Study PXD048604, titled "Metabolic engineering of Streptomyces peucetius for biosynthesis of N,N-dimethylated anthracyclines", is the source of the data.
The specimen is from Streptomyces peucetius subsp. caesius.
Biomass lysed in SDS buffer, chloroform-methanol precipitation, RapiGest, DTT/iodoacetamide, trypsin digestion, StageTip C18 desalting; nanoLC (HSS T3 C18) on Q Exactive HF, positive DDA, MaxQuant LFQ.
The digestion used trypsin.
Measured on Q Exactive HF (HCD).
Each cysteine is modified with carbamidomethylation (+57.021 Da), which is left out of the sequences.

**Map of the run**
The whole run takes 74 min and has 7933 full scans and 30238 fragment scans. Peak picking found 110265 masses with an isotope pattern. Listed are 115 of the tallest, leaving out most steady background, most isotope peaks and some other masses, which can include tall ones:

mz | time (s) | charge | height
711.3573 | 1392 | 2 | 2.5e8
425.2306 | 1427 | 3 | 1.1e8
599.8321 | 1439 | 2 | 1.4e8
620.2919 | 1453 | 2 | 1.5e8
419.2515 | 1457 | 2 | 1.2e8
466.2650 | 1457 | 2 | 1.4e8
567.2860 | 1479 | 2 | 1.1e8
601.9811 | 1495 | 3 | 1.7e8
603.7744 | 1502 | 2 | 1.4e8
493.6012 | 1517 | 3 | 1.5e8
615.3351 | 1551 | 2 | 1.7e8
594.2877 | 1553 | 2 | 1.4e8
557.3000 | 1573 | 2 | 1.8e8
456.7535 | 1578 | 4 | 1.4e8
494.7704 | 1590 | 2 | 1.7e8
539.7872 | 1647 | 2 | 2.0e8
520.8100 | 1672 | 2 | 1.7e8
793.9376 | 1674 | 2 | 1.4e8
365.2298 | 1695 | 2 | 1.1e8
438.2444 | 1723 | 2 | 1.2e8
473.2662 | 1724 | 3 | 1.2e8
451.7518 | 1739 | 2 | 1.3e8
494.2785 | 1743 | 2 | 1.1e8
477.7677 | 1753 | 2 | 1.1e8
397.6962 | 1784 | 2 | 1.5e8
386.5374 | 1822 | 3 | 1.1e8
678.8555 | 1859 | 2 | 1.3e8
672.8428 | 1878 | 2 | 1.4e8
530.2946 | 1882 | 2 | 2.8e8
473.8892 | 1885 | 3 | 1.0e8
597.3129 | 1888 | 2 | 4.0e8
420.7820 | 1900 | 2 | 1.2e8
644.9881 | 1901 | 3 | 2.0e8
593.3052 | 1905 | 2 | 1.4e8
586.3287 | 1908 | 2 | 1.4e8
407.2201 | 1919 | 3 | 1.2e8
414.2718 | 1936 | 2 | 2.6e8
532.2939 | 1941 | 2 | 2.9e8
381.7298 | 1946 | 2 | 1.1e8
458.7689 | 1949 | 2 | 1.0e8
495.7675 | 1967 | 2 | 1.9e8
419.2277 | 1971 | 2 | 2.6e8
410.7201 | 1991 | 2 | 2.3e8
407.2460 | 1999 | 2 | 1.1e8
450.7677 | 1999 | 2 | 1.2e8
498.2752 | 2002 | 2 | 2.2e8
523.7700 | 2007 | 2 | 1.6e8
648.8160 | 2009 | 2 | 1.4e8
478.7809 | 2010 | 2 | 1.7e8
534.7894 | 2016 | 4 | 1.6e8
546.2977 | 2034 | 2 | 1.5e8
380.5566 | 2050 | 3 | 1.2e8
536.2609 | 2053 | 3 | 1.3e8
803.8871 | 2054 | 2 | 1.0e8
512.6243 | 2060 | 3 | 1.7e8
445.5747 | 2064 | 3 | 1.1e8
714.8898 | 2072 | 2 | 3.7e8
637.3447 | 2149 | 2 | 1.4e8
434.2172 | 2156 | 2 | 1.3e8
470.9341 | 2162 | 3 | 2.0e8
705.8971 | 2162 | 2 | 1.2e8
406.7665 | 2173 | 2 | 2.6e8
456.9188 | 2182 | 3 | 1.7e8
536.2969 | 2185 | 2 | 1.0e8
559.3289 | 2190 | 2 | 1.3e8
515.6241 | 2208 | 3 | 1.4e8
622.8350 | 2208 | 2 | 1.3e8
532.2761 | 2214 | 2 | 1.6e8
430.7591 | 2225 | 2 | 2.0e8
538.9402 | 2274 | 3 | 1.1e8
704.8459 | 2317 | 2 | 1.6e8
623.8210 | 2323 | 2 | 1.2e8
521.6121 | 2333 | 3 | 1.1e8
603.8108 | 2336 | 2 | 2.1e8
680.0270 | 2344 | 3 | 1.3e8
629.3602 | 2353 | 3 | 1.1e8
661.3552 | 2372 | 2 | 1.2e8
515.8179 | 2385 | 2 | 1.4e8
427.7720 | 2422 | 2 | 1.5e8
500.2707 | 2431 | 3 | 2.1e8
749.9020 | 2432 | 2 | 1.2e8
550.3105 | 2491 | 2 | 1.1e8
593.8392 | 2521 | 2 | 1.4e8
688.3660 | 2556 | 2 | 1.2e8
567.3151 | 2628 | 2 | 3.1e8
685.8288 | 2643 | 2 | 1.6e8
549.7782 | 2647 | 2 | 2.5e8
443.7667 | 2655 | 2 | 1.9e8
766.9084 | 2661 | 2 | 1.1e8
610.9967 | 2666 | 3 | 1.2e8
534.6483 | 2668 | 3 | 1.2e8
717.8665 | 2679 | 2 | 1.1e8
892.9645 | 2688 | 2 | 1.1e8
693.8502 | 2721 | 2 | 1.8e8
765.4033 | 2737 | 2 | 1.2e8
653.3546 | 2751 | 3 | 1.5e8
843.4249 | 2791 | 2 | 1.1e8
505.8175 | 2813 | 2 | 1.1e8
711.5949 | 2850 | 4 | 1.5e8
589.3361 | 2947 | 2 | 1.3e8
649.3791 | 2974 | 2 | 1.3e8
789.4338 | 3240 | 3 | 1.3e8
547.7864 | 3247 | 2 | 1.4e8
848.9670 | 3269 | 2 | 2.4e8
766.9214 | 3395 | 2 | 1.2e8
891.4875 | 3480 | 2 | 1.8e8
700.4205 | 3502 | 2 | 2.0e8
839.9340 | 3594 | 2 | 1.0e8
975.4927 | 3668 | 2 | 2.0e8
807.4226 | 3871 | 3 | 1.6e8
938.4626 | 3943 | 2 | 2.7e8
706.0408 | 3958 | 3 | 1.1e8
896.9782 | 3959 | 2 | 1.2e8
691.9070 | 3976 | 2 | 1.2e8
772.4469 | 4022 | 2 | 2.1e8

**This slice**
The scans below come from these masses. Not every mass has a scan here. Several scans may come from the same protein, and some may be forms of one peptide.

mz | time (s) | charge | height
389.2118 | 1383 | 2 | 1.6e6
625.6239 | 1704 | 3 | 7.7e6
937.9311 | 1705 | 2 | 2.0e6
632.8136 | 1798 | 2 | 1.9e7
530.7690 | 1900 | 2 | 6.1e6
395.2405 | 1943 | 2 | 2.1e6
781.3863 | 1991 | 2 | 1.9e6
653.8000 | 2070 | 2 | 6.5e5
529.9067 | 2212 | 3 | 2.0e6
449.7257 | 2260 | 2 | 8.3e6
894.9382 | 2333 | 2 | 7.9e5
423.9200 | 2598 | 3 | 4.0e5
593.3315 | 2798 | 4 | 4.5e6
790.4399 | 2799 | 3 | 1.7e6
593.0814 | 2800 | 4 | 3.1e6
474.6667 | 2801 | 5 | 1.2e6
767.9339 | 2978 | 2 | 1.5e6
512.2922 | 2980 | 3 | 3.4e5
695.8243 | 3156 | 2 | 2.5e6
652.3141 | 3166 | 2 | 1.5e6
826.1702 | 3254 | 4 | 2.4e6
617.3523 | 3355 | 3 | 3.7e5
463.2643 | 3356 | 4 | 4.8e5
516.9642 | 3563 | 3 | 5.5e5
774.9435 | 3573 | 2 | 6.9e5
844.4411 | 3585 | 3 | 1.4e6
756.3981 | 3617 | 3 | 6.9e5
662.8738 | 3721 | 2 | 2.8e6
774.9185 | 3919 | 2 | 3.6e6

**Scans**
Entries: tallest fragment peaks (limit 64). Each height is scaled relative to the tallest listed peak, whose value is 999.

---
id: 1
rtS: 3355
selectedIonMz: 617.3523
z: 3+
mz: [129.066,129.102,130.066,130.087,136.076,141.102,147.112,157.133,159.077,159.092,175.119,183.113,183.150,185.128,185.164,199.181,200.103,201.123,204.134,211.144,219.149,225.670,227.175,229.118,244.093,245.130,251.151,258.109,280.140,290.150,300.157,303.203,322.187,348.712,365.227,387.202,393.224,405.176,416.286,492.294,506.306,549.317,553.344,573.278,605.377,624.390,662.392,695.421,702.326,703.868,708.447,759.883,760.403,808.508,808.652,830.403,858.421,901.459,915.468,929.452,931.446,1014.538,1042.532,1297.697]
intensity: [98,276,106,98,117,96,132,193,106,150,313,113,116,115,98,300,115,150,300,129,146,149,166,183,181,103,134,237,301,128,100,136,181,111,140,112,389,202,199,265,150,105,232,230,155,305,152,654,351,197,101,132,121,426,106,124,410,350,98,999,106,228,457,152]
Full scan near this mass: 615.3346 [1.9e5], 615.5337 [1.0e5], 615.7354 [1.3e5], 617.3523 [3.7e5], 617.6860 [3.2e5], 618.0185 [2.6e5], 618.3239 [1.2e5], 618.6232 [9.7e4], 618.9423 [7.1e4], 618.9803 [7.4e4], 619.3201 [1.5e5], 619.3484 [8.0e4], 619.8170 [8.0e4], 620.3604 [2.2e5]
Fragment assignments: 147.112 = y1 +K; 204.134 = y2 +G; 303.203 = y3 +V; 416.286 = y4 +L; 553.344 = y5 +H; 624.390 = y6 +A; 695.421 = y7 +A; 808.508 = y8 +L; 245.130 = b2 +ML; 201.123 = b3++ +R; 573.278 = b5 +GD; 702.326 = b6 +E; 858.421 = b8 +VG; 929.452 = b9 +A; 1042.532 = b10 +L; 1297.697 = b13 +LAA; 129.102 = y1-H2O; 130.087 = y1-NH3; 901.459 = a9; 1014.538 = a10; 129.066 = int GA; 157.133 = int AL-CO; 185.128 = int AL; 199.181 = int LL-CO; 227.175 = int LL; 229.118 = int EV; 251.151 = int HL; 280.140 = int AAH; 322.187 = int AHL; 393.224 = int LAAH
Best candidate: MLRGDEVGALLAAHLVGK (confidence 99%)

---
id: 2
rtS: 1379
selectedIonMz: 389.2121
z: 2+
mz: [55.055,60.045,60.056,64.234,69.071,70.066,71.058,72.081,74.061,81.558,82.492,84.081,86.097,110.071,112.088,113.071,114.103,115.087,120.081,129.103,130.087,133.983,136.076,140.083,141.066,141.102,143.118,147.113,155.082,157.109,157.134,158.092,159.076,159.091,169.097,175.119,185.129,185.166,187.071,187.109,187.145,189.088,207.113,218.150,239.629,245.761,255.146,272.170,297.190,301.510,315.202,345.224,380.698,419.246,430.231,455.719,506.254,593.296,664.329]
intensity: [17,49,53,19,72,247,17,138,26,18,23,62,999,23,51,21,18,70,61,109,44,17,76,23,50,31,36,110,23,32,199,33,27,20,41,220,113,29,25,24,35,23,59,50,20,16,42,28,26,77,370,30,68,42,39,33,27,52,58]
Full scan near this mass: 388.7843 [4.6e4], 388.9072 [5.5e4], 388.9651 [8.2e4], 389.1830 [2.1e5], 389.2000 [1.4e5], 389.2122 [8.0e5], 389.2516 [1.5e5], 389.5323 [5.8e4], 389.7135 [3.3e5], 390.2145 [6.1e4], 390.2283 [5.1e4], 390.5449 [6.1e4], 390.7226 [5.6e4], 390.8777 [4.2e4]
Fragment assignments: 147.113 = y1 +K; 218.150 = y2 +A; 315.202 = y3 +P; 430.231 = y4 +D; 593.296 = y5 +Y; 664.329 = y6 +A; 185.129 = b2 +IA; 129.103 = y1-H2O; 130.087 = y1-NH3; 297.190 = y3-H2O; 157.134 = a2; 380.698 = precursor-NH3++; 141.102 = int PA-CO; 169.097 = int PA; 70.066 = imm. P; 84.081 = imm. K-NH3; 86.097 = imm. L/I; 136.076 = imm. Y
Best candidate: IAYDPAK (confidence 99%)

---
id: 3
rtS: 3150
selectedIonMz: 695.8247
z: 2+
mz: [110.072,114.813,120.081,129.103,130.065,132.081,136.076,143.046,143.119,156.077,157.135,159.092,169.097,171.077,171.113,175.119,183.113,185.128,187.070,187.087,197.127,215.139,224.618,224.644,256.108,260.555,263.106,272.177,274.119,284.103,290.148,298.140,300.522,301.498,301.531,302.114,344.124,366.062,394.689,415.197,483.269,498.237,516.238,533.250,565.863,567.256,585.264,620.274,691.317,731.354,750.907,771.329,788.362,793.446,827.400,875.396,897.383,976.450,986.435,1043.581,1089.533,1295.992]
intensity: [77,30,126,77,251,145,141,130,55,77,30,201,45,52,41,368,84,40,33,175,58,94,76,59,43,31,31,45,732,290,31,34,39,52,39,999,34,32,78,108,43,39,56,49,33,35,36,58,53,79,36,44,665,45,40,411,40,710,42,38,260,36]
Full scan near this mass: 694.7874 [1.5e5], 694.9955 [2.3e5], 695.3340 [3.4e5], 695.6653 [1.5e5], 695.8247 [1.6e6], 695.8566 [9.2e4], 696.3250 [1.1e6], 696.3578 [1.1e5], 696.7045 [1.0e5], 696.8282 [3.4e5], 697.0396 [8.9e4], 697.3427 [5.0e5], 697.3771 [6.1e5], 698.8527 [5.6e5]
Fragment assignments: 175.119 = y1 +R; 290.148 = y2 +D; 533.250 = y4 +GW; 620.274 = y5 +S; 691.317 = y6 +A; 788.362 = y7 +P; 394.689 = y7++; 875.396 = y8 +S; 976.450 = y9 +T; 1089.533 = y10 +L; 302.114 = b2 +DW; 415.197 = b3 +L; 516.238 = b4 +T; 284.103 = b2-H2O; 498.237 = b4-H2O; 585.264 = b5-H2O; 274.119 = a2; 169.097 = int PA; 197.127 = int LT-H2O; 215.139 = int LT; 159.092 = imm. W
Best candidate: DWLTSPASGWDR (confidence 99%)
Source protein: Phosphoribosylaminoimidazole-succinocarboxamide synthase (purC, A0ABY6I7Y2)

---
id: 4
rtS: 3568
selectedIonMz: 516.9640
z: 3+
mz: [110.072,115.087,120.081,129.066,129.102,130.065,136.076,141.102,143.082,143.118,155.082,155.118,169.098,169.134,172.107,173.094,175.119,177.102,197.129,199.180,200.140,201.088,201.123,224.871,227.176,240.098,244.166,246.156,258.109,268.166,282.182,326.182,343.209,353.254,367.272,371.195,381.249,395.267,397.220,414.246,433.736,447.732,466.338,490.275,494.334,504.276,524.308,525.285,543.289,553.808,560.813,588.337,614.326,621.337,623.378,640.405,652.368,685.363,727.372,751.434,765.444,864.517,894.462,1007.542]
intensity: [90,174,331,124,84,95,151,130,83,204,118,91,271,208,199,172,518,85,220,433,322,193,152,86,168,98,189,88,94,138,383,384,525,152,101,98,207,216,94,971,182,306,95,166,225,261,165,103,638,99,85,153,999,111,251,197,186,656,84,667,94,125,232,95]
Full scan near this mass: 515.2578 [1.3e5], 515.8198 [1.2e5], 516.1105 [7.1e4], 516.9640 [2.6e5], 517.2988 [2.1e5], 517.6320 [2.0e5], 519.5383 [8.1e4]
Fragment assignments: 175.119 = y1 +R; 246.156 = y2 +A; 343.209 = y3 +P; 172.107 = y3++; 414.246 = y4 +A; 543.289 = y5 +E; 614.326 = y6 +A; 685.363 = y7 +A; 197.129 = b2 +VP; 268.166 = b3 +A; 381.249 = b4 +L; 494.334 = b5 +I; 623.378 = b6 +E; 751.434 = b7 +Q; 864.517 = b8 +L; 326.182 = y3-NH3; 397.220 = y4-NH3; 169.134 = a2; 353.254 = a4; 466.338 = a5; 115.087 = int AA-CO; 141.102 = int PA-CO; 143.082 = int AA; 169.098 = int PA; 173.094 = int AE-CO; 199.180 = int LI-CO; 201.088 = int AE; 227.176 = int LI; 240.098 = int EQ-H2O; 258.109 = int EQ; 282.182 = int PAL; 371.195 = int IEQ; 395.267 = int PALI; 524.308 = int PALIE; 652.368 = int PALIEQ
Best candidate: VPALIEQLAAEAPAR (confidence 99%)

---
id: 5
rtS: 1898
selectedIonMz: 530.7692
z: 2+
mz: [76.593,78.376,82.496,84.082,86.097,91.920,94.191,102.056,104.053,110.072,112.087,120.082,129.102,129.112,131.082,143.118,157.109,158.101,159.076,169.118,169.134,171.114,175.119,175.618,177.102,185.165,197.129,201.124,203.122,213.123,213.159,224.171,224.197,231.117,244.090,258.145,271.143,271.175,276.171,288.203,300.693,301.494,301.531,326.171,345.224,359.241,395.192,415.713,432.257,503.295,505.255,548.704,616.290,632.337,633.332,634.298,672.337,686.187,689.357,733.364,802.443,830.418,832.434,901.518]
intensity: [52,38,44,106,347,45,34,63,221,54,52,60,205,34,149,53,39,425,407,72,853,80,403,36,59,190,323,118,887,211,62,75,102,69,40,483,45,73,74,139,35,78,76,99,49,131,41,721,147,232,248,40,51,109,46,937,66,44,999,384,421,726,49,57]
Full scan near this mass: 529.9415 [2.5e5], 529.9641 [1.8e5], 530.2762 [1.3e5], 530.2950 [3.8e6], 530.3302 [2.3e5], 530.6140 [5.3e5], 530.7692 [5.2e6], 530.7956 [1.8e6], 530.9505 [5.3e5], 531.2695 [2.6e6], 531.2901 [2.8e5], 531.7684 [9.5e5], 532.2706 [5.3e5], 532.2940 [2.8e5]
Fragment assignments: 175.119 = y1 +R; 345.224 = y3 +VA; 505.255 = y4 +C; 634.298 = y5 +E; 733.364 = y6 +V; 830.418 = y7 +P; 415.713 = y7++; 231.117 = b2 +MV; 157.109 = y1-H2O; 616.290 = y5-H2O; 203.122 = a2; 326.171 = int PVE; 102.056 = imm. E; 104.053 = imm. M; 112.087 = imm. R-NH3
Best candidate: MVPVECVAR (confidence 99%)
Source protein: Phosphoribosylaminoimidazole-succinocarboxamide synthase (purC, A0ABY6I7Y2)
Probable second peptide in the scan: SAVIGEAGSLR [z=2] - 159.076 = b2; 258.145 = b3; 288.203 = y2; 432.257 = y4; 503.295 = y5; 632.337 = y6; 689.357 = y7; 802.443 = y8

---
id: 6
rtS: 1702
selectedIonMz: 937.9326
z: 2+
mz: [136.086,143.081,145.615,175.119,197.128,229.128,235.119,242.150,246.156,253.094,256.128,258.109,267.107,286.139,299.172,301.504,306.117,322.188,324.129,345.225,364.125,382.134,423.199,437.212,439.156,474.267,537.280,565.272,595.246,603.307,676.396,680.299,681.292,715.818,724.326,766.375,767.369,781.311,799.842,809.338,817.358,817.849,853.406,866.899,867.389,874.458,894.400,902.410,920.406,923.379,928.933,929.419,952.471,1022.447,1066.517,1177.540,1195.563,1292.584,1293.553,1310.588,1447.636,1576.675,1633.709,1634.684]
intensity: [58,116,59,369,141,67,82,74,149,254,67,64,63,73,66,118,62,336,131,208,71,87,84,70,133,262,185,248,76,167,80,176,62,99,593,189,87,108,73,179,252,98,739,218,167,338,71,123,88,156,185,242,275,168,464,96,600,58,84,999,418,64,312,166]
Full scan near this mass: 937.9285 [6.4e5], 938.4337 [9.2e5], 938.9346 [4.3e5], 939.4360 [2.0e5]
Fragment assignments: 175.119 = y1 +R; 246.156 = y2 +A; 345.225 = y3 +V; 474.267 = y4 +E; 603.307 = y5 +E; 766.375 = y6 +Y; 853.406 = y7 +S; 952.471 = y8 +V; 1066.517 = y9 +N; 1195.563 = y10 +E; 1310.588 = y11 +D; 1447.636 = y12 +H; 724.326 = y12++; 1576.675 = y13 +E; 1633.709 = y14 +G; 817.358 = y14++; 866.899 = y15++ +V; 902.410 = y16++ +A; 143.081 = b2 +AA; 242.150 = b3 +V; 299.172 = b4 +G; 565.272 = b6 +EH; 680.299 = b7 +D; 809.338 = b8 +E; 923.379 = b9 +N; 1022.447 = b10 +V; 229.128 = y2-NH3; 1177.540 = y10-H2O; 1292.584 = y11-H2O; 1293.553 = y11-NH3; 715.818 = y12-NH3++; 537.280 = a6; 928.933 = precursor-H2O++; 929.419 = precursor-NH3++; 253.094 = int HD; 267.107 = int EH; 286.139 = int VGE; 306.117 = int GEH-H2O; 324.129 = int GEH; 364.125 = int EHD-H2O; 382.134 = int EHD; 423.199 = int VGEH; 439.156 = int GEHD
Best candidate: AAVGEHDENVSYEEVAR (confidence 99%)
Source protein: Phosphoribosylaminoimidazole-succinocarboxamide synthase (purC, A0ABY6I7Y2)

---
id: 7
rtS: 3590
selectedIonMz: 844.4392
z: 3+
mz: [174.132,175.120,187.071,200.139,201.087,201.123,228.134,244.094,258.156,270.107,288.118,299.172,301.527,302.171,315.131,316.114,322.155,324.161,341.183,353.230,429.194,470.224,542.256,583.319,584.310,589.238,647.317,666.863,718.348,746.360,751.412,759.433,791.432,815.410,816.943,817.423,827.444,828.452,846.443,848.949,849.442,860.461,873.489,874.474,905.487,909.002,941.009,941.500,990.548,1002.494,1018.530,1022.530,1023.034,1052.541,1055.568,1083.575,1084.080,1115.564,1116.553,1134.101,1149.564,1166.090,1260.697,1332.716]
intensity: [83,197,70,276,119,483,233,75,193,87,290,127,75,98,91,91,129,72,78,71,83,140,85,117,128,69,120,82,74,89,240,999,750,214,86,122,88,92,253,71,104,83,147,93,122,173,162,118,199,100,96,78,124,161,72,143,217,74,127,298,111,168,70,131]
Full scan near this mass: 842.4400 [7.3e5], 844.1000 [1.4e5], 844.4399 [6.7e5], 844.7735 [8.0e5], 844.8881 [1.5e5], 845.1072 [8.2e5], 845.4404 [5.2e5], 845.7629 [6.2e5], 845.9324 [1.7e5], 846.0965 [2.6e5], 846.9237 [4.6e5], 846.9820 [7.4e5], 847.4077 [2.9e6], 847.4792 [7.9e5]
Fragment assignments: 175.120 = y1 +R; 322.155 = y2 +M[Oxidation]; 647.317 = y5 +PVE; 324.161 = y5++; 718.348 = y6 +A; 815.410 = y7 +P; 1116.553 = y10 +PGF; 791.432 = y14++; 848.949 = y15++ +D; 905.487 = y16++ +L; 941.009 = y17++ +A; 1022.530 = y18++ +Y; 1115.564 = y20++ +GE; 1166.090 = y21++ +T; 201.123 = b2 +TV; 302.171 = b3 +T; 258.156 = y2-CH4SO; 583.319 = y5-CH4SO; 751.412 = y7-CH4SO; 759.433 = y14-CH4SO++; 816.943 = y15-CH4SO++; 873.489 = y16-CH4SO++; 909.002 = y17-CH4SO++; 1083.575 = y20-CH4SO++; 1134.101 = y21-CH4SO++; 341.183 = b4-H2O; 470.224 = b5-H2O; 817.423 = b8-H2O; 270.107 = int TGE-H2O; 288.118 = int TGE; 353.230 = int PVR; 1023.034 = y18++ 13C; 1084.080 = y20-CH4SO++ 13C
Best candidate: TVTGEYALDPVRLPGFPAPVEM[Oxidation]R (confidence 99%)

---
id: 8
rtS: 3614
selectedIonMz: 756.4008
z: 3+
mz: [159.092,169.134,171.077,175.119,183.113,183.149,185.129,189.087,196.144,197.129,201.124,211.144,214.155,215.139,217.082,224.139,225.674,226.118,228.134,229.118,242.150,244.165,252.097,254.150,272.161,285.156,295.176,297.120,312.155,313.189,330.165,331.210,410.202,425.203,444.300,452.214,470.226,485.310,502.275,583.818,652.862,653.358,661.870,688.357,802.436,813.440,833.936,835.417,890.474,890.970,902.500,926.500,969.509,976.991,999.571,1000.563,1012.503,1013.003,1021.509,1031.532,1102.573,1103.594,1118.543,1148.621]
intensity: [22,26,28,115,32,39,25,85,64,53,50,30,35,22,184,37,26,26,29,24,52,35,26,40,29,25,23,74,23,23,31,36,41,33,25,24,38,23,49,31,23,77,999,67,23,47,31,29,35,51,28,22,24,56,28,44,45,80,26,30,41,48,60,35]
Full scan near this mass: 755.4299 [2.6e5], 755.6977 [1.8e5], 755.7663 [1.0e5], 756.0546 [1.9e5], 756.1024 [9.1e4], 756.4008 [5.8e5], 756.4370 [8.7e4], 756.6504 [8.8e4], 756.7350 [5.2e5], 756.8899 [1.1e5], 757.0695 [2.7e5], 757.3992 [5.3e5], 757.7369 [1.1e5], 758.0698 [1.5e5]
Fragment assignments: 175.119 = y1 +R; 444.300 = y3 +LR; 1000.563 = y7; 661.870 = y10++ +PPQ; 833.936 = y13++ +QTD; 890.474 = y14++ +L; 969.509 = y16++ +SA; 217.082 = b2 +SE; 330.165 = b3 +L; 652.862 = y10-H2O++; 653.358 = y10-NH3++; 312.155 = b3-H2O; 470.226 = b5-H2O; 189.087 = a2; 183.113 = int LS-H2O; 185.129 = int AL; 201.124 = int LS; 214.155 = int LQ-CO; 226.118 = int PQ; 242.150 = int LQ; 254.150 = int LSA-H2O; 272.161 = int LSA; 313.189 = int ALQ; 159.092 = imm. W; 890.970 = y14++ 13C
Best candidate: SELSALQTDPPQWLQELRR (confidence 90%)

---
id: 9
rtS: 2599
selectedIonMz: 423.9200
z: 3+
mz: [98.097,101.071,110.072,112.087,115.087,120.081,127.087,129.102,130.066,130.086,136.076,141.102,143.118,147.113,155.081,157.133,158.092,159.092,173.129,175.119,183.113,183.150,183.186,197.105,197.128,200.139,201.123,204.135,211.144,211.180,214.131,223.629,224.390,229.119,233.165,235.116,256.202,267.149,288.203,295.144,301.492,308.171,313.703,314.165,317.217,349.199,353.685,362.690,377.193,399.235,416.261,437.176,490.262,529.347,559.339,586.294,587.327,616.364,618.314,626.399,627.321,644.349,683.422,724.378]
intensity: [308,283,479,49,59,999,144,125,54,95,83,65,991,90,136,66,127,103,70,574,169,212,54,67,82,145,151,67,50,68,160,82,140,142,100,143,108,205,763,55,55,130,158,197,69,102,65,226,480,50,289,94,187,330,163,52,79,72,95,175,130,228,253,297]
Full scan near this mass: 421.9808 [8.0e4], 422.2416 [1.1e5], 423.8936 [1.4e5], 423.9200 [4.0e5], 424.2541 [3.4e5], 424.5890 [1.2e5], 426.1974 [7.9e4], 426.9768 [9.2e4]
Fragment assignments: 175.119 = y1 +R; 288.203 = y2 +L; 416.261 = y3 +Q; 529.347 = y4 +L; 626.399 = y5 +P; 313.703 = y5++; 683.422 = y6 +G; 214.131 = b2 +GR; 377.193 = b3 +Y; 587.327 = b5 +PL; 644.349 = b6 +G; 158.092 = y1-NH3; 399.235 = y3-NH3; 197.105 = b2-NH3; 627.321 = b6-NH3; 314.165 = b6-NH3++; 724.378 = b7-NH3; 362.690 = b7-NH3++; 349.199 = a3; 559.339 = a5; 127.087 = int GP-CO; 155.081 = int GP; 183.150 = int PL-CO; 211.144 = int PL; 101.071 = imm. Q; 112.087 = imm. R-NH3; 136.076 = imm. Y
Best candidate: GRYPLGPLQLR (confidence 99%)
Source protein: DUF58 domain-containing protein (OGH68_09150, A0ABY6I3S9)

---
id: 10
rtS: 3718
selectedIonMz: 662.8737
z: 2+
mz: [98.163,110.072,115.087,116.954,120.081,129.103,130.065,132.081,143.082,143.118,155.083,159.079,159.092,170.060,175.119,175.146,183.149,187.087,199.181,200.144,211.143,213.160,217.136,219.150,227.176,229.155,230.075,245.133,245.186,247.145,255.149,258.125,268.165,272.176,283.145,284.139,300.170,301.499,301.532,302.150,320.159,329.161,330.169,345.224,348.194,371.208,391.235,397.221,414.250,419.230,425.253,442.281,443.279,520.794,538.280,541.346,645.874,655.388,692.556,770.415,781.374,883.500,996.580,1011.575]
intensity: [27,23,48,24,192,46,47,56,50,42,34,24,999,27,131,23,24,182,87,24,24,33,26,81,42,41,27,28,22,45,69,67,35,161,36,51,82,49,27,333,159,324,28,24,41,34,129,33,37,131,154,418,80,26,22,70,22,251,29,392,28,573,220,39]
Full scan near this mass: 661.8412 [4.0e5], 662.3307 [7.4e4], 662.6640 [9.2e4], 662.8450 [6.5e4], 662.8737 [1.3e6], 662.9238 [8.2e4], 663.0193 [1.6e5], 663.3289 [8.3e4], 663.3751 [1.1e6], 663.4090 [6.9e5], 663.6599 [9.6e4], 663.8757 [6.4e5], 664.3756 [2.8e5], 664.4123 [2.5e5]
Fragment assignments: 175.119 = y1 +R; 345.224 = y3 +GL; 442.281 = y4 +P; 541.346 = y5 +V; 655.388 = y6 +N; 770.415 = y7 +D; 883.500 = y8 +L; 996.580 = y9 +L; 143.082 = b2 +AA; 329.161 = b3 +W; 425.253 = y4-NH3; 115.087 = a2; 155.083 = int PG; 199.181 = int LL-CO; 227.176 = int LL; 258.125 = int AW; 268.165 = int PGL; 272.176 = int WL-CO; 300.170 = int WL; 371.208 = int AWL; 159.092 = imm. W
Best candidate: AAWLLDNVPGLR (confidence 99%)

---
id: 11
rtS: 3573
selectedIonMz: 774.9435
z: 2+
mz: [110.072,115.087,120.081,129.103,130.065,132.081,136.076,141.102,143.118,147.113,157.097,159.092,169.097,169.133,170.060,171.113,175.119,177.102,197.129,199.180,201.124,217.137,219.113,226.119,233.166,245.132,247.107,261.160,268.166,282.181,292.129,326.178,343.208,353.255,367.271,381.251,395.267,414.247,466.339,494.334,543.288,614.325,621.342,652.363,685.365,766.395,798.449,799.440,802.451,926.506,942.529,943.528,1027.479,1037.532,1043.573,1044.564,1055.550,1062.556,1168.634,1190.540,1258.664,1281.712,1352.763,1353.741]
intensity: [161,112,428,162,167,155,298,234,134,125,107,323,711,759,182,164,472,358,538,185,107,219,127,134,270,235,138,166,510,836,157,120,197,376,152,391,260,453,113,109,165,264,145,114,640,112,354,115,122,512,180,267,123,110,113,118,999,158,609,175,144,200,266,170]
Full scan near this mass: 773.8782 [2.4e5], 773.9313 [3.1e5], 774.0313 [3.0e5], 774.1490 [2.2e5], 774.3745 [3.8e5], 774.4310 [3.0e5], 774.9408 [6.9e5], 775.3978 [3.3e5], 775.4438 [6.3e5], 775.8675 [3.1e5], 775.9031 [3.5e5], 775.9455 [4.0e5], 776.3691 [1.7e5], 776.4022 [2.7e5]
The same neutral mass as scan 4, at another charge and at about the same time. Recurring here: that scan's b4, b5, y1, y3, y4, y5, y6 and y7.
Fragment assignments: 175.119 = y1 +R; 343.208 = y3 +PA; 414.247 = y4 +A; 543.288 = y5 +E; 614.325 = y6 +A; 685.365 = y7 +A; 798.449 = y8 +L; 926.506 = y9 +Q; 1055.550 = y10 +E; 1168.634 = y11 +I; 1281.712 = y12 +L; 1352.763 = y13 +A; 197.129 = b2 +VP; 268.166 = b3 +A; 381.251 = b4 +L; 494.334 = b5 +I; 1037.532 = y10-H2O; 169.133 = a2; 353.255 = a4; 466.339 = a5; 141.102 = int PA-CO; 169.097 = int PA; 282.181 = int PAL; 395.267 = int PALI; 652.363 = int PALIEQ
Best candidate: VPALIEQLAAEAPAR (confidence 99%)

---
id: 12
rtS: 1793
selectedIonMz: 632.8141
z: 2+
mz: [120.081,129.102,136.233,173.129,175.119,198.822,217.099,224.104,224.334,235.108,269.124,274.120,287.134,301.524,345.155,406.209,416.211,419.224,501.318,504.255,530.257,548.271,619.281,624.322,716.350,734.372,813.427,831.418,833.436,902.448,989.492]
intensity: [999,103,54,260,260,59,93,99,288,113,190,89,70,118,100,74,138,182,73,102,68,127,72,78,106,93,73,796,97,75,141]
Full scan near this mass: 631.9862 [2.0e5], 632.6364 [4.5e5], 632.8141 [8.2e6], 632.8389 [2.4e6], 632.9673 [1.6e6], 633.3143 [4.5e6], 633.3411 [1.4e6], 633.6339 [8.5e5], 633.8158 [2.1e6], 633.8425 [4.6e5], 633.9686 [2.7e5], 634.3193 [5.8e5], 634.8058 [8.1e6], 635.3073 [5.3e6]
Fragment assignments: 419.224 = y4; 548.271 = y5 +E; 734.372 = y7 +SV; 831.418 = y8 +P; 416.211 = y8++; 902.448 = y9 +A; 989.492 = y10 +S; 129.102 = y1-H2O; 530.257 = y5-H2O; 716.350 = y7-H2O; 345.155 = b4-H2O; 217.099 = int FS-H2O; 235.108 = int FS; 120.081 = imm. F
Best candidate: AGFSAPSVEGQSK (confidence 99%)

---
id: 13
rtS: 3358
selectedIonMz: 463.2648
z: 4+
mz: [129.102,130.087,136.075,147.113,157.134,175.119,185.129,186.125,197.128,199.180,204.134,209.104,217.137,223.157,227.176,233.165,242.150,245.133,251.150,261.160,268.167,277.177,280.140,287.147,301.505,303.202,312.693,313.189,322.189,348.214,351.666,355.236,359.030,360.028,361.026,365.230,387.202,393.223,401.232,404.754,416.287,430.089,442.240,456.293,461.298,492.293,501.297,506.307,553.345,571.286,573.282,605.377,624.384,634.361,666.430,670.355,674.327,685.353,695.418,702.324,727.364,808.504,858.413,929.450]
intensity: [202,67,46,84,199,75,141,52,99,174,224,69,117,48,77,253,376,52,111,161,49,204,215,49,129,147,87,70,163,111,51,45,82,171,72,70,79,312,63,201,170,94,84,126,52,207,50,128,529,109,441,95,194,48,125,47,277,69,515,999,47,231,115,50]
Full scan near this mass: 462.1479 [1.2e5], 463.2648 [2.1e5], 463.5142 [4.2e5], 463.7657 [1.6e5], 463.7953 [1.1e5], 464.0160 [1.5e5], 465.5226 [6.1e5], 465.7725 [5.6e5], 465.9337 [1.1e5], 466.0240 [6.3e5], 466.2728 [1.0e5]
Same neutral mass as scan 1, in a different charge state and at about the same time. Recurring here: scan 1's y1, y2, y3, y4, y5, y6, y7 and y8.
Fragment assignments: 147.113 = y1 +K; 204.134 = y2 +G; 303.202 = y3 +V; 416.287 = y4 +L; 553.345 = y5 +H; 277.177 = y5++; 624.384 = y6 +A; 312.693 = y6++; 695.418 = y7 +A; 348.214 = y7++; 808.504 = y8 +L; 404.754 = y8++; 461.298 = y9++ +L; 245.133 = b2 +ML; 401.232 = b3 +R; 573.282 = b5 +GD; 287.147 = b5++; 702.324 = b6 +E; 351.666 = b6++; 858.413 = b8 +VG; 929.450 = b9 +A; 129.102 = y1-H2O; 130.087 = y1-NH3; 186.125 = y2-H2O; 217.137 = a2; 674.327 = a6; 157.134 = int AL-CO; 185.129 = int AL; 199.180 = int LL-CO; 209.104 = int AH; 223.157 = int HL-CO; 227.176 = int LL; 242.150 = int GAL; 251.150 = int HL; 280.140 = int AAH; 322.189 = int AHL; 355.236 = int GALL; 393.223 = int LAAH; 442.240 = int LRGD
Best candidate: MLRGDEVGALLAAHLVGK (confidence 99%)

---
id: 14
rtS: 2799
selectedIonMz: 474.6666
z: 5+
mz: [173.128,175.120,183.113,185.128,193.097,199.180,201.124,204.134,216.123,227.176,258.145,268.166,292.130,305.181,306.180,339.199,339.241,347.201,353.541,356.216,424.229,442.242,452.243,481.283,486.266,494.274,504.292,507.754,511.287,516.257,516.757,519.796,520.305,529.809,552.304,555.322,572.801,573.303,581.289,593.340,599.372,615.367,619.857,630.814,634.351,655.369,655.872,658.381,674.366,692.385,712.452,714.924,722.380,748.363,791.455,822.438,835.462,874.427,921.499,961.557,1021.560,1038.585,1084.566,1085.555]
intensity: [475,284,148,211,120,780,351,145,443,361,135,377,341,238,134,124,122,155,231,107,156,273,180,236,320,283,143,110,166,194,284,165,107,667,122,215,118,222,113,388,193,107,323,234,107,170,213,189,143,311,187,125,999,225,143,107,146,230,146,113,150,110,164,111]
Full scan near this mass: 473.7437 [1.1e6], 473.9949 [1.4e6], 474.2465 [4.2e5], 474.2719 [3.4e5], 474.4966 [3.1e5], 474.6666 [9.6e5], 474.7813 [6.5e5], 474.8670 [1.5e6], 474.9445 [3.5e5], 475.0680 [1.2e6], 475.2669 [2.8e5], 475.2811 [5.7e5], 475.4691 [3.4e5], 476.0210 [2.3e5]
Fragment assignments: 204.134 = y2 +GK; 305.181 = y3 +T; 442.242 = y4 +H; 555.322 = y5 +L; 692.385 = y6 +H; 791.455 = y7 +V; 961.557 = y9 +GL; 481.283 = y9++; 529.809 = y10++ +P; 353.541 = y10+++; 292.130 = b3 +SGF; 874.427 = b8; 1084.566 = b10 +PL; 424.229 = y4-H2O; 674.366 = y6-H2O; 268.166 = int PGL; 339.199 = int PLQ; 504.292 = int PGLVH
Best candidate: SGFVEKPEPLQVPGLVHLHTGK (confidence 99%)
Source protein: Phosphoribosylaminoimidazole-succinocarboxamide synthase (purC, A0ABY6I7Y2)

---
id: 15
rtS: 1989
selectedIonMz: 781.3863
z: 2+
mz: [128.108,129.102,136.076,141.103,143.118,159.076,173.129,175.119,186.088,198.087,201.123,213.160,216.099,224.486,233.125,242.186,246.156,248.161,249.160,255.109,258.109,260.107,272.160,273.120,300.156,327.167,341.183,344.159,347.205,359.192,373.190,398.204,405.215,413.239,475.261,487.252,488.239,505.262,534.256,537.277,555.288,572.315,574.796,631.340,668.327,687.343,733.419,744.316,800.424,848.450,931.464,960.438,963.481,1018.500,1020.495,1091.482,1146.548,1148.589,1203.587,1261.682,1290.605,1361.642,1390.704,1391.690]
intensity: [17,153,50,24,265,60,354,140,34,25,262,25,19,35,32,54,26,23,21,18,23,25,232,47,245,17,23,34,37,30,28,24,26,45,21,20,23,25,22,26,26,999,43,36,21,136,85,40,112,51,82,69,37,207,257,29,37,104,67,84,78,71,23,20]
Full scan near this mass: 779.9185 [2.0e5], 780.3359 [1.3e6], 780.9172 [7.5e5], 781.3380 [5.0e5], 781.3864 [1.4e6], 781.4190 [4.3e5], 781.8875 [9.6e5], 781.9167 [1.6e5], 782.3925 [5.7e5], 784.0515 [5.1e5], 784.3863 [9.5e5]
Fragment assignments: 175.119 = y1 +R; 246.156 = y2 +A; 347.205 = y3 +T; 475.261 = y5 +GA; 572.315 = y6 +P; 687.343 = y7 +D; 800.424 = y8 +L; 931.464 = y9 +M; 1018.500 = y10 +S; 1146.548 = y11 +Q; 1203.587 = y12 +G; 1290.605 = y13 +S; 1361.642 = y14 +A; 201.123 = b2 +TV; 272.160 = b3 +A; 359.192 = b4 +S; 555.288 = y6-NH3; 341.183 = b4-H2O; 398.204 = b5-H2O; 173.129 = a2; 159.076 = int AS; 186.088 = int GQ; 198.087 = int QS-H2O; 216.099 = int QS; 255.109 = int SGQ-H2O; 273.120 = int SGQ; 327.167 = int PGAT; 344.159 = int ASGQ
Best candidate: TVASGQSMLDPGATAR (confidence 99%)

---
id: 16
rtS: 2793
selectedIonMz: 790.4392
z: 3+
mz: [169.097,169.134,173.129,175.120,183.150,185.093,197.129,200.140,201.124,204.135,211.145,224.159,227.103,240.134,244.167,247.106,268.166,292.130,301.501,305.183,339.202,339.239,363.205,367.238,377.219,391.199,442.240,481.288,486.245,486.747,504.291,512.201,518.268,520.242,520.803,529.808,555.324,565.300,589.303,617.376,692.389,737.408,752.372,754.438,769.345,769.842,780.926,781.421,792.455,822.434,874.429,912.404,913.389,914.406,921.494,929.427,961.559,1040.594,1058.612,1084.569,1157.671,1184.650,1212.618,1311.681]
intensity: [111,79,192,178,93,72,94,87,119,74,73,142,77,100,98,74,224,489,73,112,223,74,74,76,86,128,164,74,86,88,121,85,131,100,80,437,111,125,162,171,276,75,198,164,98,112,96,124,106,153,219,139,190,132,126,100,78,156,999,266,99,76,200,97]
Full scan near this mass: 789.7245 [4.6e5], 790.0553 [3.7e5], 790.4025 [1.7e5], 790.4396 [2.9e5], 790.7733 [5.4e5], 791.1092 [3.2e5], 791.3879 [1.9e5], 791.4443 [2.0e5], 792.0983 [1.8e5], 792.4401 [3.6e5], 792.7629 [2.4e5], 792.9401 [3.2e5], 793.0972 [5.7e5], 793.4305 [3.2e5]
Same neutral mass as scan 14, at another charge and at about the same time. Recurring here: scan 14's y2, y3, y4, y5, y6, y9, y9++ and y10++.
Fragment assignments: 204.135 = y2 +GK; 305.183 = y3 +T; 442.240 = y4 +H; 555.324 = y5 +L; 692.389 = y6 +H; 961.559 = y9 +GLV; 481.288 = y9++; 1058.612 = y10 +P; 529.808 = y10++; 1157.671 = y11 +V; 292.130 = b3 +SGF; 391.199 = b4 +V; 520.242 = b5 +E; 874.429 = b8 +KPE; 486.245 = b9++ +P; 1084.569 = b10 +L; 1212.618 = b11 +Q; 1311.681 = b12 +V; 1040.594 = y10-H2O; 520.803 = y10-H2O++; 780.926 = b15-H2O++; 781.421 = b15-NH3++; 363.205 = a4; 169.134 = int VP-CO; 183.150 = int PL-CO; 197.129 = int VP; 211.145 = int PL; 227.103 = int PE; 268.166 = int PGL; 339.202 = int PLQ; 367.238 = int VPGL; 504.291 = int PGLVH; 565.300 = int PEPLQ; 617.376 = int PGLVHL; 486.747 = b9++ 13C
Best candidate: SGFVEKPEPLQVPGLVHLHTGK (confidence 99%)
Source protein: Phosphoribosylaminoimidazole-succinocarboxamide synthase (purC, A0ABY6I7Y2)

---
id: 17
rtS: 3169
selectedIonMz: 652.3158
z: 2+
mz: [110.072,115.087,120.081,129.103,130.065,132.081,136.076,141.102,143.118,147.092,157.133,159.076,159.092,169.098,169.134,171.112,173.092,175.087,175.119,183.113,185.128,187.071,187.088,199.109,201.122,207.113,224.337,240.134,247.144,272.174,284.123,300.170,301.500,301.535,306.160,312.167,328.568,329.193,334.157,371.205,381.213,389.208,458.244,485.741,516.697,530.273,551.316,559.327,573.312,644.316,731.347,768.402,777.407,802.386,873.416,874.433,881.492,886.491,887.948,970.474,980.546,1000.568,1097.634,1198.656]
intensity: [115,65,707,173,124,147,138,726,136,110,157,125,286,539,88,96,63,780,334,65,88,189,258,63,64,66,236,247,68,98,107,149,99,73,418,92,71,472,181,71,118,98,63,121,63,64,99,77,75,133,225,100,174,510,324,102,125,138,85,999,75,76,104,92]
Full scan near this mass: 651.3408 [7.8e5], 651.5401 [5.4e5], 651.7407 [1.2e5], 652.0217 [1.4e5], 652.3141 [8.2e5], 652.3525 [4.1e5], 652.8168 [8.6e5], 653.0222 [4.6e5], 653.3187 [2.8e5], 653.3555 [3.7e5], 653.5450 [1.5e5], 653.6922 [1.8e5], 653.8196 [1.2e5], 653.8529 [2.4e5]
Fragment assignments: 175.119 = y1 +R; 329.193 = y3 +PG; 644.316 = y5 +WE; 731.347 = y6 +S; 802.386 = y7 +A; 873.416 = y8 +A; 970.474 = y9 +P; 485.741 = y9++; 334.157 = b2 +FW; 312.167 = y3-NH3; 306.160 = a2; 141.102 = int PA-CO; 159.076 = int AS; 169.098 = int PA; 240.134 = int PAA; 284.123 = int EPG; 120.081 = imm. F; 159.092 = imm. W
Best candidate: FWPAASWEPGR (confidence 99%)
Source protein: Phosphoribosylaminoimidazole-succinocarboxamide synthase (purC, A0ABY6I7Y2)

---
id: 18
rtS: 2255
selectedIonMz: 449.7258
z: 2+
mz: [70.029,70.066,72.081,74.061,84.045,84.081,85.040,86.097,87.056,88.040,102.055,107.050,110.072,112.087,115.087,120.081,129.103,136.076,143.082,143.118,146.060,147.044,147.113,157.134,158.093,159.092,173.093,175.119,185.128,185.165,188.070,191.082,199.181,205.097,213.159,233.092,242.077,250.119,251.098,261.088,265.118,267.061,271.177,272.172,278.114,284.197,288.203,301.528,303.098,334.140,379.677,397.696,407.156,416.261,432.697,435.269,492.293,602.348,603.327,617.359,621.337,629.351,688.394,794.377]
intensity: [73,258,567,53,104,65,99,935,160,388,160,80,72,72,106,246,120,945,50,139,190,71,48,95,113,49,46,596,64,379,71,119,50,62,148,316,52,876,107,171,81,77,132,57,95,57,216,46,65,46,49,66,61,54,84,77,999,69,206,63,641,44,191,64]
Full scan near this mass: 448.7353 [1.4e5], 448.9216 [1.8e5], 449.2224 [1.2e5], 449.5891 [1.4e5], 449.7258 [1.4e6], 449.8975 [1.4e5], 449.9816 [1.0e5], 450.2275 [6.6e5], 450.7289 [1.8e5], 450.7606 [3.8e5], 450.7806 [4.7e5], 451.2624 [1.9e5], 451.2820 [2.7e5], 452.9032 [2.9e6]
Fragment assignments: 175.119 = y1 +R; 288.203 = y2 +L; 435.269 = y3 +F; 492.293 = y4 +G; 621.337 = y5 +E; 278.114 = b2 +NY; 407.156 = b3 +E; 158.093 = y1-NH3; 271.177 = y2-NH3; 603.327 = y5-H2O; 261.088 = b2-NH3; 87.056 = a1; 250.119 = a2; 205.097 = int GF; 334.140 = int EGF; 84.045 = imm. E-H2O; 86.097 = imm. L/I; 102.055 = imm. E; 112.087 = imm. R-NH3; 120.081 = imm. F; 136.076 = imm. Y
Best candidate: NYEGFLR (confidence 99%)
Source protein: Protein translocase subunit SecY (secY, A0ABY6ILH3)

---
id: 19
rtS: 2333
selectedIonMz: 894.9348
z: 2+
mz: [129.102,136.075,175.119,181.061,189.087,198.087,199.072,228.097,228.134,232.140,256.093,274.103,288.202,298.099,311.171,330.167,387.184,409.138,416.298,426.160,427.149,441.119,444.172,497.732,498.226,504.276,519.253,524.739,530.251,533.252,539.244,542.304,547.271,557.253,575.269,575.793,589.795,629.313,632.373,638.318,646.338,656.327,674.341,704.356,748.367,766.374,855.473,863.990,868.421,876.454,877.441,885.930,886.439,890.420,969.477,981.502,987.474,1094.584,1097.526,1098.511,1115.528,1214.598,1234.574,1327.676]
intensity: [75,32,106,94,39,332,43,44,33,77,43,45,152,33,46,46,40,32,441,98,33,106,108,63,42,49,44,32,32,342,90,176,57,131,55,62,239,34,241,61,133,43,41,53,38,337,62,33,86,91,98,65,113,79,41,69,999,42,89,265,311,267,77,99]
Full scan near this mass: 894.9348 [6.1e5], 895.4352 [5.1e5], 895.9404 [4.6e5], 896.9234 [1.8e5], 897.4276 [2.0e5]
Fragment assignments: 175.119 = y1 +R; 232.140 = y2 +G; 704.356 = y6; 890.420 = y8 +GE; 987.474 = y9 +P; 1115.528 = y10 +Q; 1214.598 = y11 +V; 1327.676 = y12 +L; 189.087 = b2 +ST; 575.269 = b6; 674.341 = b7 +V; 1097.526 = y10-H2O; 1098.511 = y10-NH3; 228.097 = b3-H2O; 444.172 = b5-H2O; 557.253 = b6-H2O; 656.327 = b7-H2O; 547.271 = a6; 646.338 = a7; 885.930 = precursor-H2O++; 256.093 = int GSE-H2O; 274.103 = int GSE; 330.167 = int SEL; 387.184 = int GSEL
Best candidate: STGSELVQPGEELTEGR (confidence 99%)

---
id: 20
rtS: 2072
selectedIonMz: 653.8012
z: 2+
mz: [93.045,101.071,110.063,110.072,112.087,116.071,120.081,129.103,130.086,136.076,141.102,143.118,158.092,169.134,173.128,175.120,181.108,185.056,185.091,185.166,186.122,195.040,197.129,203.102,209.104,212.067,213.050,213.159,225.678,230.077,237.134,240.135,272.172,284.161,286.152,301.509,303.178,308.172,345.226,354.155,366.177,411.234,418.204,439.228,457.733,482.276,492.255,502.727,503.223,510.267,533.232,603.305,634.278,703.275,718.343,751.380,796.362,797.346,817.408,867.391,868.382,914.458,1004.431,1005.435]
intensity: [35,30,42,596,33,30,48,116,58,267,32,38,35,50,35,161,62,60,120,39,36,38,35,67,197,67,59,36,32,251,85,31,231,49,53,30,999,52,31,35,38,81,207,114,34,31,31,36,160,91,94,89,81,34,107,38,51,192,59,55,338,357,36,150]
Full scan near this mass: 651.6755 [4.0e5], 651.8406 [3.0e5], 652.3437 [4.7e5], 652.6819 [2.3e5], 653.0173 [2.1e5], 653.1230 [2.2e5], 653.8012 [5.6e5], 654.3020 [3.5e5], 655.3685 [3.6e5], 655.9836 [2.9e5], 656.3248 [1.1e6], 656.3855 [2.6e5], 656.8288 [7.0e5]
Fragment assignments: 175.120 = y1 +R; 345.226 = y3 +LG; 603.305 = y5 +EE; 718.343 = y6 +D; 817.408 = y7 +V; 914.458 = y8 +P; 457.733 = y8++; 230.077 = b2 +DN; 158.092 = y1-NH3; 212.067 = b2-H2O; 213.050 = b2-NH3; 112.087 = imm. R-NH3; 136.076 = imm. Y
Best candidate: DNYPVDEELGR (confidence 98%)
Source protein: SAM-dependent methyltransferase (OGH68_32110, A0ABY6IF49)

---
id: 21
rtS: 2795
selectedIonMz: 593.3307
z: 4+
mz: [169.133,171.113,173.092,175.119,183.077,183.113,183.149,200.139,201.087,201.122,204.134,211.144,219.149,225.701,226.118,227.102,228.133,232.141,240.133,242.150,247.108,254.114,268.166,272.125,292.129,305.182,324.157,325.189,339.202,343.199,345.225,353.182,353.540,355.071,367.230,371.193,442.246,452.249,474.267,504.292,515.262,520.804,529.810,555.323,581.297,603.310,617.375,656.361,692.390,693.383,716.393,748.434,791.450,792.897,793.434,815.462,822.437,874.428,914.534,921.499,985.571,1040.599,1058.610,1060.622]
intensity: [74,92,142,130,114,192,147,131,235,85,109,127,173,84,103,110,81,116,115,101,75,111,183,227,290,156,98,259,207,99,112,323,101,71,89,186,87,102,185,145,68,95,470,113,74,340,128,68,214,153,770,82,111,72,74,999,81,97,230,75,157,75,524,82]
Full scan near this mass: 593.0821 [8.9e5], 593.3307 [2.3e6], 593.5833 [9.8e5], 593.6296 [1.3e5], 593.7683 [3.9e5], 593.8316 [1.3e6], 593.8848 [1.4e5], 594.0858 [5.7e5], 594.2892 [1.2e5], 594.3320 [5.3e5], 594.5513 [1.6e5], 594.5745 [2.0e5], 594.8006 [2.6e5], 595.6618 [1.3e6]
Fragment assignments: 204.134 = y2 +GK; 305.182 = y3 +T; 442.246 = y4 +H; 555.323 = y5 +L; 692.390 = y6 +H; 791.450 = y7 +V; 1058.610 = y10 +PGL; 529.810 = y10++; 353.540 = y10+++; 748.434 = y14++; 292.129 = b3 +SGF; 874.428 = b8; 1040.599 = y10-H2O; 520.804 = y10-H2O++; 268.166 = int PGL; 324.157 = int PEP; 325.189 = int QVP; 339.202 = int PLQ; 367.230 = int VPGL; 452.249 = int KPEP; 504.292 = int PGLVH; 617.375 = int PGLVHL
Best candidate: SGFVEKPEPLQVPGLVHLHTGK with an M+1 precursor (confidence 90%)
Source protein: Phosphoribosylaminoimidazole-succinocarboxamide synthase (purC, A0ABY6I7Y2)

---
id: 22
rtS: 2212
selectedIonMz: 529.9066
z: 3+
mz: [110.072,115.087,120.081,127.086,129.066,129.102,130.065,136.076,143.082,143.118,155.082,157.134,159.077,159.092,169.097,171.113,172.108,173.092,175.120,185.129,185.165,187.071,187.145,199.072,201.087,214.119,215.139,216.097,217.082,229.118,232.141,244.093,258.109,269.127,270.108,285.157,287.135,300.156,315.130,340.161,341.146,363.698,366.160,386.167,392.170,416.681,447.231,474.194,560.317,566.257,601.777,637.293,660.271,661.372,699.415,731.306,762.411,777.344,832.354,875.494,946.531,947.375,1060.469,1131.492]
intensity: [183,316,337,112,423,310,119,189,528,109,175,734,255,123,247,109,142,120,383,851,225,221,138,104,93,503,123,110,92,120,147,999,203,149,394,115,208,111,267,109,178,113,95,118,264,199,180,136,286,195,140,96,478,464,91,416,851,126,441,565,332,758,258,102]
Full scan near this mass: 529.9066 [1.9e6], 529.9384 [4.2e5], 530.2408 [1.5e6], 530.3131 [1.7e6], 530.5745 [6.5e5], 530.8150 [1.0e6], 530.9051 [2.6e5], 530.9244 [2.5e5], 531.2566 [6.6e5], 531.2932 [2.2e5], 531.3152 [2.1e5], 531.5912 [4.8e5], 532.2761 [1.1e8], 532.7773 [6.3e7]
Fragment assignments: 175.120 = y1 +R; 232.141 = y2 +G; 392.170 = y3 +C; 660.271 = y5 +MH; 731.306 = y6 +A; 366.160 = y6++; 832.354 = y7 +T; 416.681 = y7++; 947.375 = y8 +D; 474.194 = y8++; 1060.469 = y9 +L; 1131.492 = y10 +A; 566.257 = y10++; 601.777 = y11++ +A; 637.293 = y12++ +A; 129.066 = b2 +AG; 244.093 = b3 +D; 315.130 = b4 +A; 386.167 = b5 +A; 216.097 = a3; 287.135 = a4; 214.119 = int AAA; 258.109 = int DAA; 285.157 = int AAAA; 300.156 = int ALD; 110.072 = imm. H
Best candidate: AGDAAAALDTAMHCGR (confidence 99%)

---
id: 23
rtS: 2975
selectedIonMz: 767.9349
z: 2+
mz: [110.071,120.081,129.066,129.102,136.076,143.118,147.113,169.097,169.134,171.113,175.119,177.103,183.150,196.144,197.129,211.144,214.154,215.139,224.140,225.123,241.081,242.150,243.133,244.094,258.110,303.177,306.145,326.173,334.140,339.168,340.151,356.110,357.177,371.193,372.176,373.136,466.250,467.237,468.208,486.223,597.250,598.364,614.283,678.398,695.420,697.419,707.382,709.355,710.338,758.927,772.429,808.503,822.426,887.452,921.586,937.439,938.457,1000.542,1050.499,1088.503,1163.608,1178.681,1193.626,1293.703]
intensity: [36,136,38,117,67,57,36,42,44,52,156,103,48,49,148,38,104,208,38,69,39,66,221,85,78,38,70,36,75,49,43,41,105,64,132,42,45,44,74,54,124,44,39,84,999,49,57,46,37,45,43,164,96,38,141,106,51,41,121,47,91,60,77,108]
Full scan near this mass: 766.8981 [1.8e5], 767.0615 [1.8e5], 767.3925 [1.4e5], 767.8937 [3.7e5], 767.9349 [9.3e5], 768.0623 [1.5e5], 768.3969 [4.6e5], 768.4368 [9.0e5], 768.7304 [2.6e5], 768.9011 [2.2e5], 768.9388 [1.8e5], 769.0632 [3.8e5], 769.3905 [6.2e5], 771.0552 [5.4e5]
Fragment assignments: 175.119 = y1 +R; 303.177 = y2 +Q; 598.364 = y5 +PVV; 695.420 = y6 +P; 808.503 = y7 +I; 921.586 = y8 +L; 1178.681 = y10 +QE; 1293.703 = y11 +D; 242.150 = b2 +QL; 357.177 = b3 +D; 614.283 = b5 +QE; 678.398 = y6-NH3; 224.140 = b2-H2O; 225.123 = b2-NH3; 339.168 = b3-H2O; 340.151 = b3-NH3; 468.208 = b4-NH3; 597.250 = b5-NH3; 709.355 = b6-H2O; 710.338 = b6-NH3; 822.426 = b7-H2O; 214.154 = a2; 758.927 = precursor-H2O++; 169.134 = int PV-CO; 183.150 = int IP-CO; 197.129 = int PV; 211.144 = int IP; 215.139 = int EL-CO; 243.133 = int EL; 244.094 = int DQ; 258.110 = int QE; 371.193 = int QEL; 373.136 = int DQE; 486.223 = int LDQE
Best candidate: QLDQELIPPVVQR (confidence 99%)

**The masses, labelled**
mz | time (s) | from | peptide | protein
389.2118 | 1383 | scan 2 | IAYDPAK | -
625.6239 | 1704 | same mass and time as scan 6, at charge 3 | AAVGEHDENVSYEEVAR | purC
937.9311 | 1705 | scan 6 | AAVGEHDENVSYEEVAR | purC
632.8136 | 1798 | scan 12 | AGFSAPSVEGQSK | -
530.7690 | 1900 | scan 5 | MVPVECVAR | purC
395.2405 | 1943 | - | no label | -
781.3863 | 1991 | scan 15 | TVASGQSMLDPGATAR | -
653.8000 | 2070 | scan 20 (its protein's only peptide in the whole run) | DNYPVDEELGR | SAM-dependent methyltransferase (A0ABY6IF49) (rests on one peptide)
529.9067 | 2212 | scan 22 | AGDAAAALDTAMHCGR | -
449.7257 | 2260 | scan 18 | NYEGFLR | secY
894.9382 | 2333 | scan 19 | STGSELVQPGEELTEGR | -
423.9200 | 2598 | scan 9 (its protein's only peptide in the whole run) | GRYPLGPLQLR | DUF58 domain-containing protein (A0ABY6I3S9) (rests on one peptide)
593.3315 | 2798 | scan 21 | SGFVEKPEPLQVPGLVHLHTGK with an M+1 precursor | purC
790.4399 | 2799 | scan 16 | SGFVEKPEPLQVPGLVHLHTGK | purC
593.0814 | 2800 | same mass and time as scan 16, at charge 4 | SGFVEKPEPLQVPGLVHLHTGK | purC
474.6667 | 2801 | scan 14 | SGFVEKPEPLQVPGLVHLHTGK | purC
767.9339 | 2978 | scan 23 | QLDQELIPPVVQR | -
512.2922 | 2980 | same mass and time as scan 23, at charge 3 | QLDQELIPPVVQR | -
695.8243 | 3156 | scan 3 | DWLTSPASGWDR | purC
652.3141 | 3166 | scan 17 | FWPAASWEPGR | purC
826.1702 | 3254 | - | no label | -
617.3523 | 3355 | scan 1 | MLRGDEVGALLAAHLVGK | -
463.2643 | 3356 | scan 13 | MLRGDEVGALLAAHLVGK | -
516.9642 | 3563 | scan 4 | VPALIEQLAAEAPAR | -
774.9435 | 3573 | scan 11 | VPALIEQLAAEAPAR | -
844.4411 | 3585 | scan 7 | TVTGEYALDPVRLPGFPAPVEM[Oxidation]R | -
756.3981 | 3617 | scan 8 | SELSALQTDPPQWLQELRR | -
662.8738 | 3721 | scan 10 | AAWLLDNVPGLR | -
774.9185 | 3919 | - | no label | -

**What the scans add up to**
- Scans 3, 5, 6, 14, 16, 17 and 21: 5 peptides of Phosphoribosylaminoimidazole-succinocarboxamide synthase (purC, A0ABY6I7Y2). These scans cover residues 2-23, 105-113, 156-172, 232-242 and 254-265 of its 299 residues.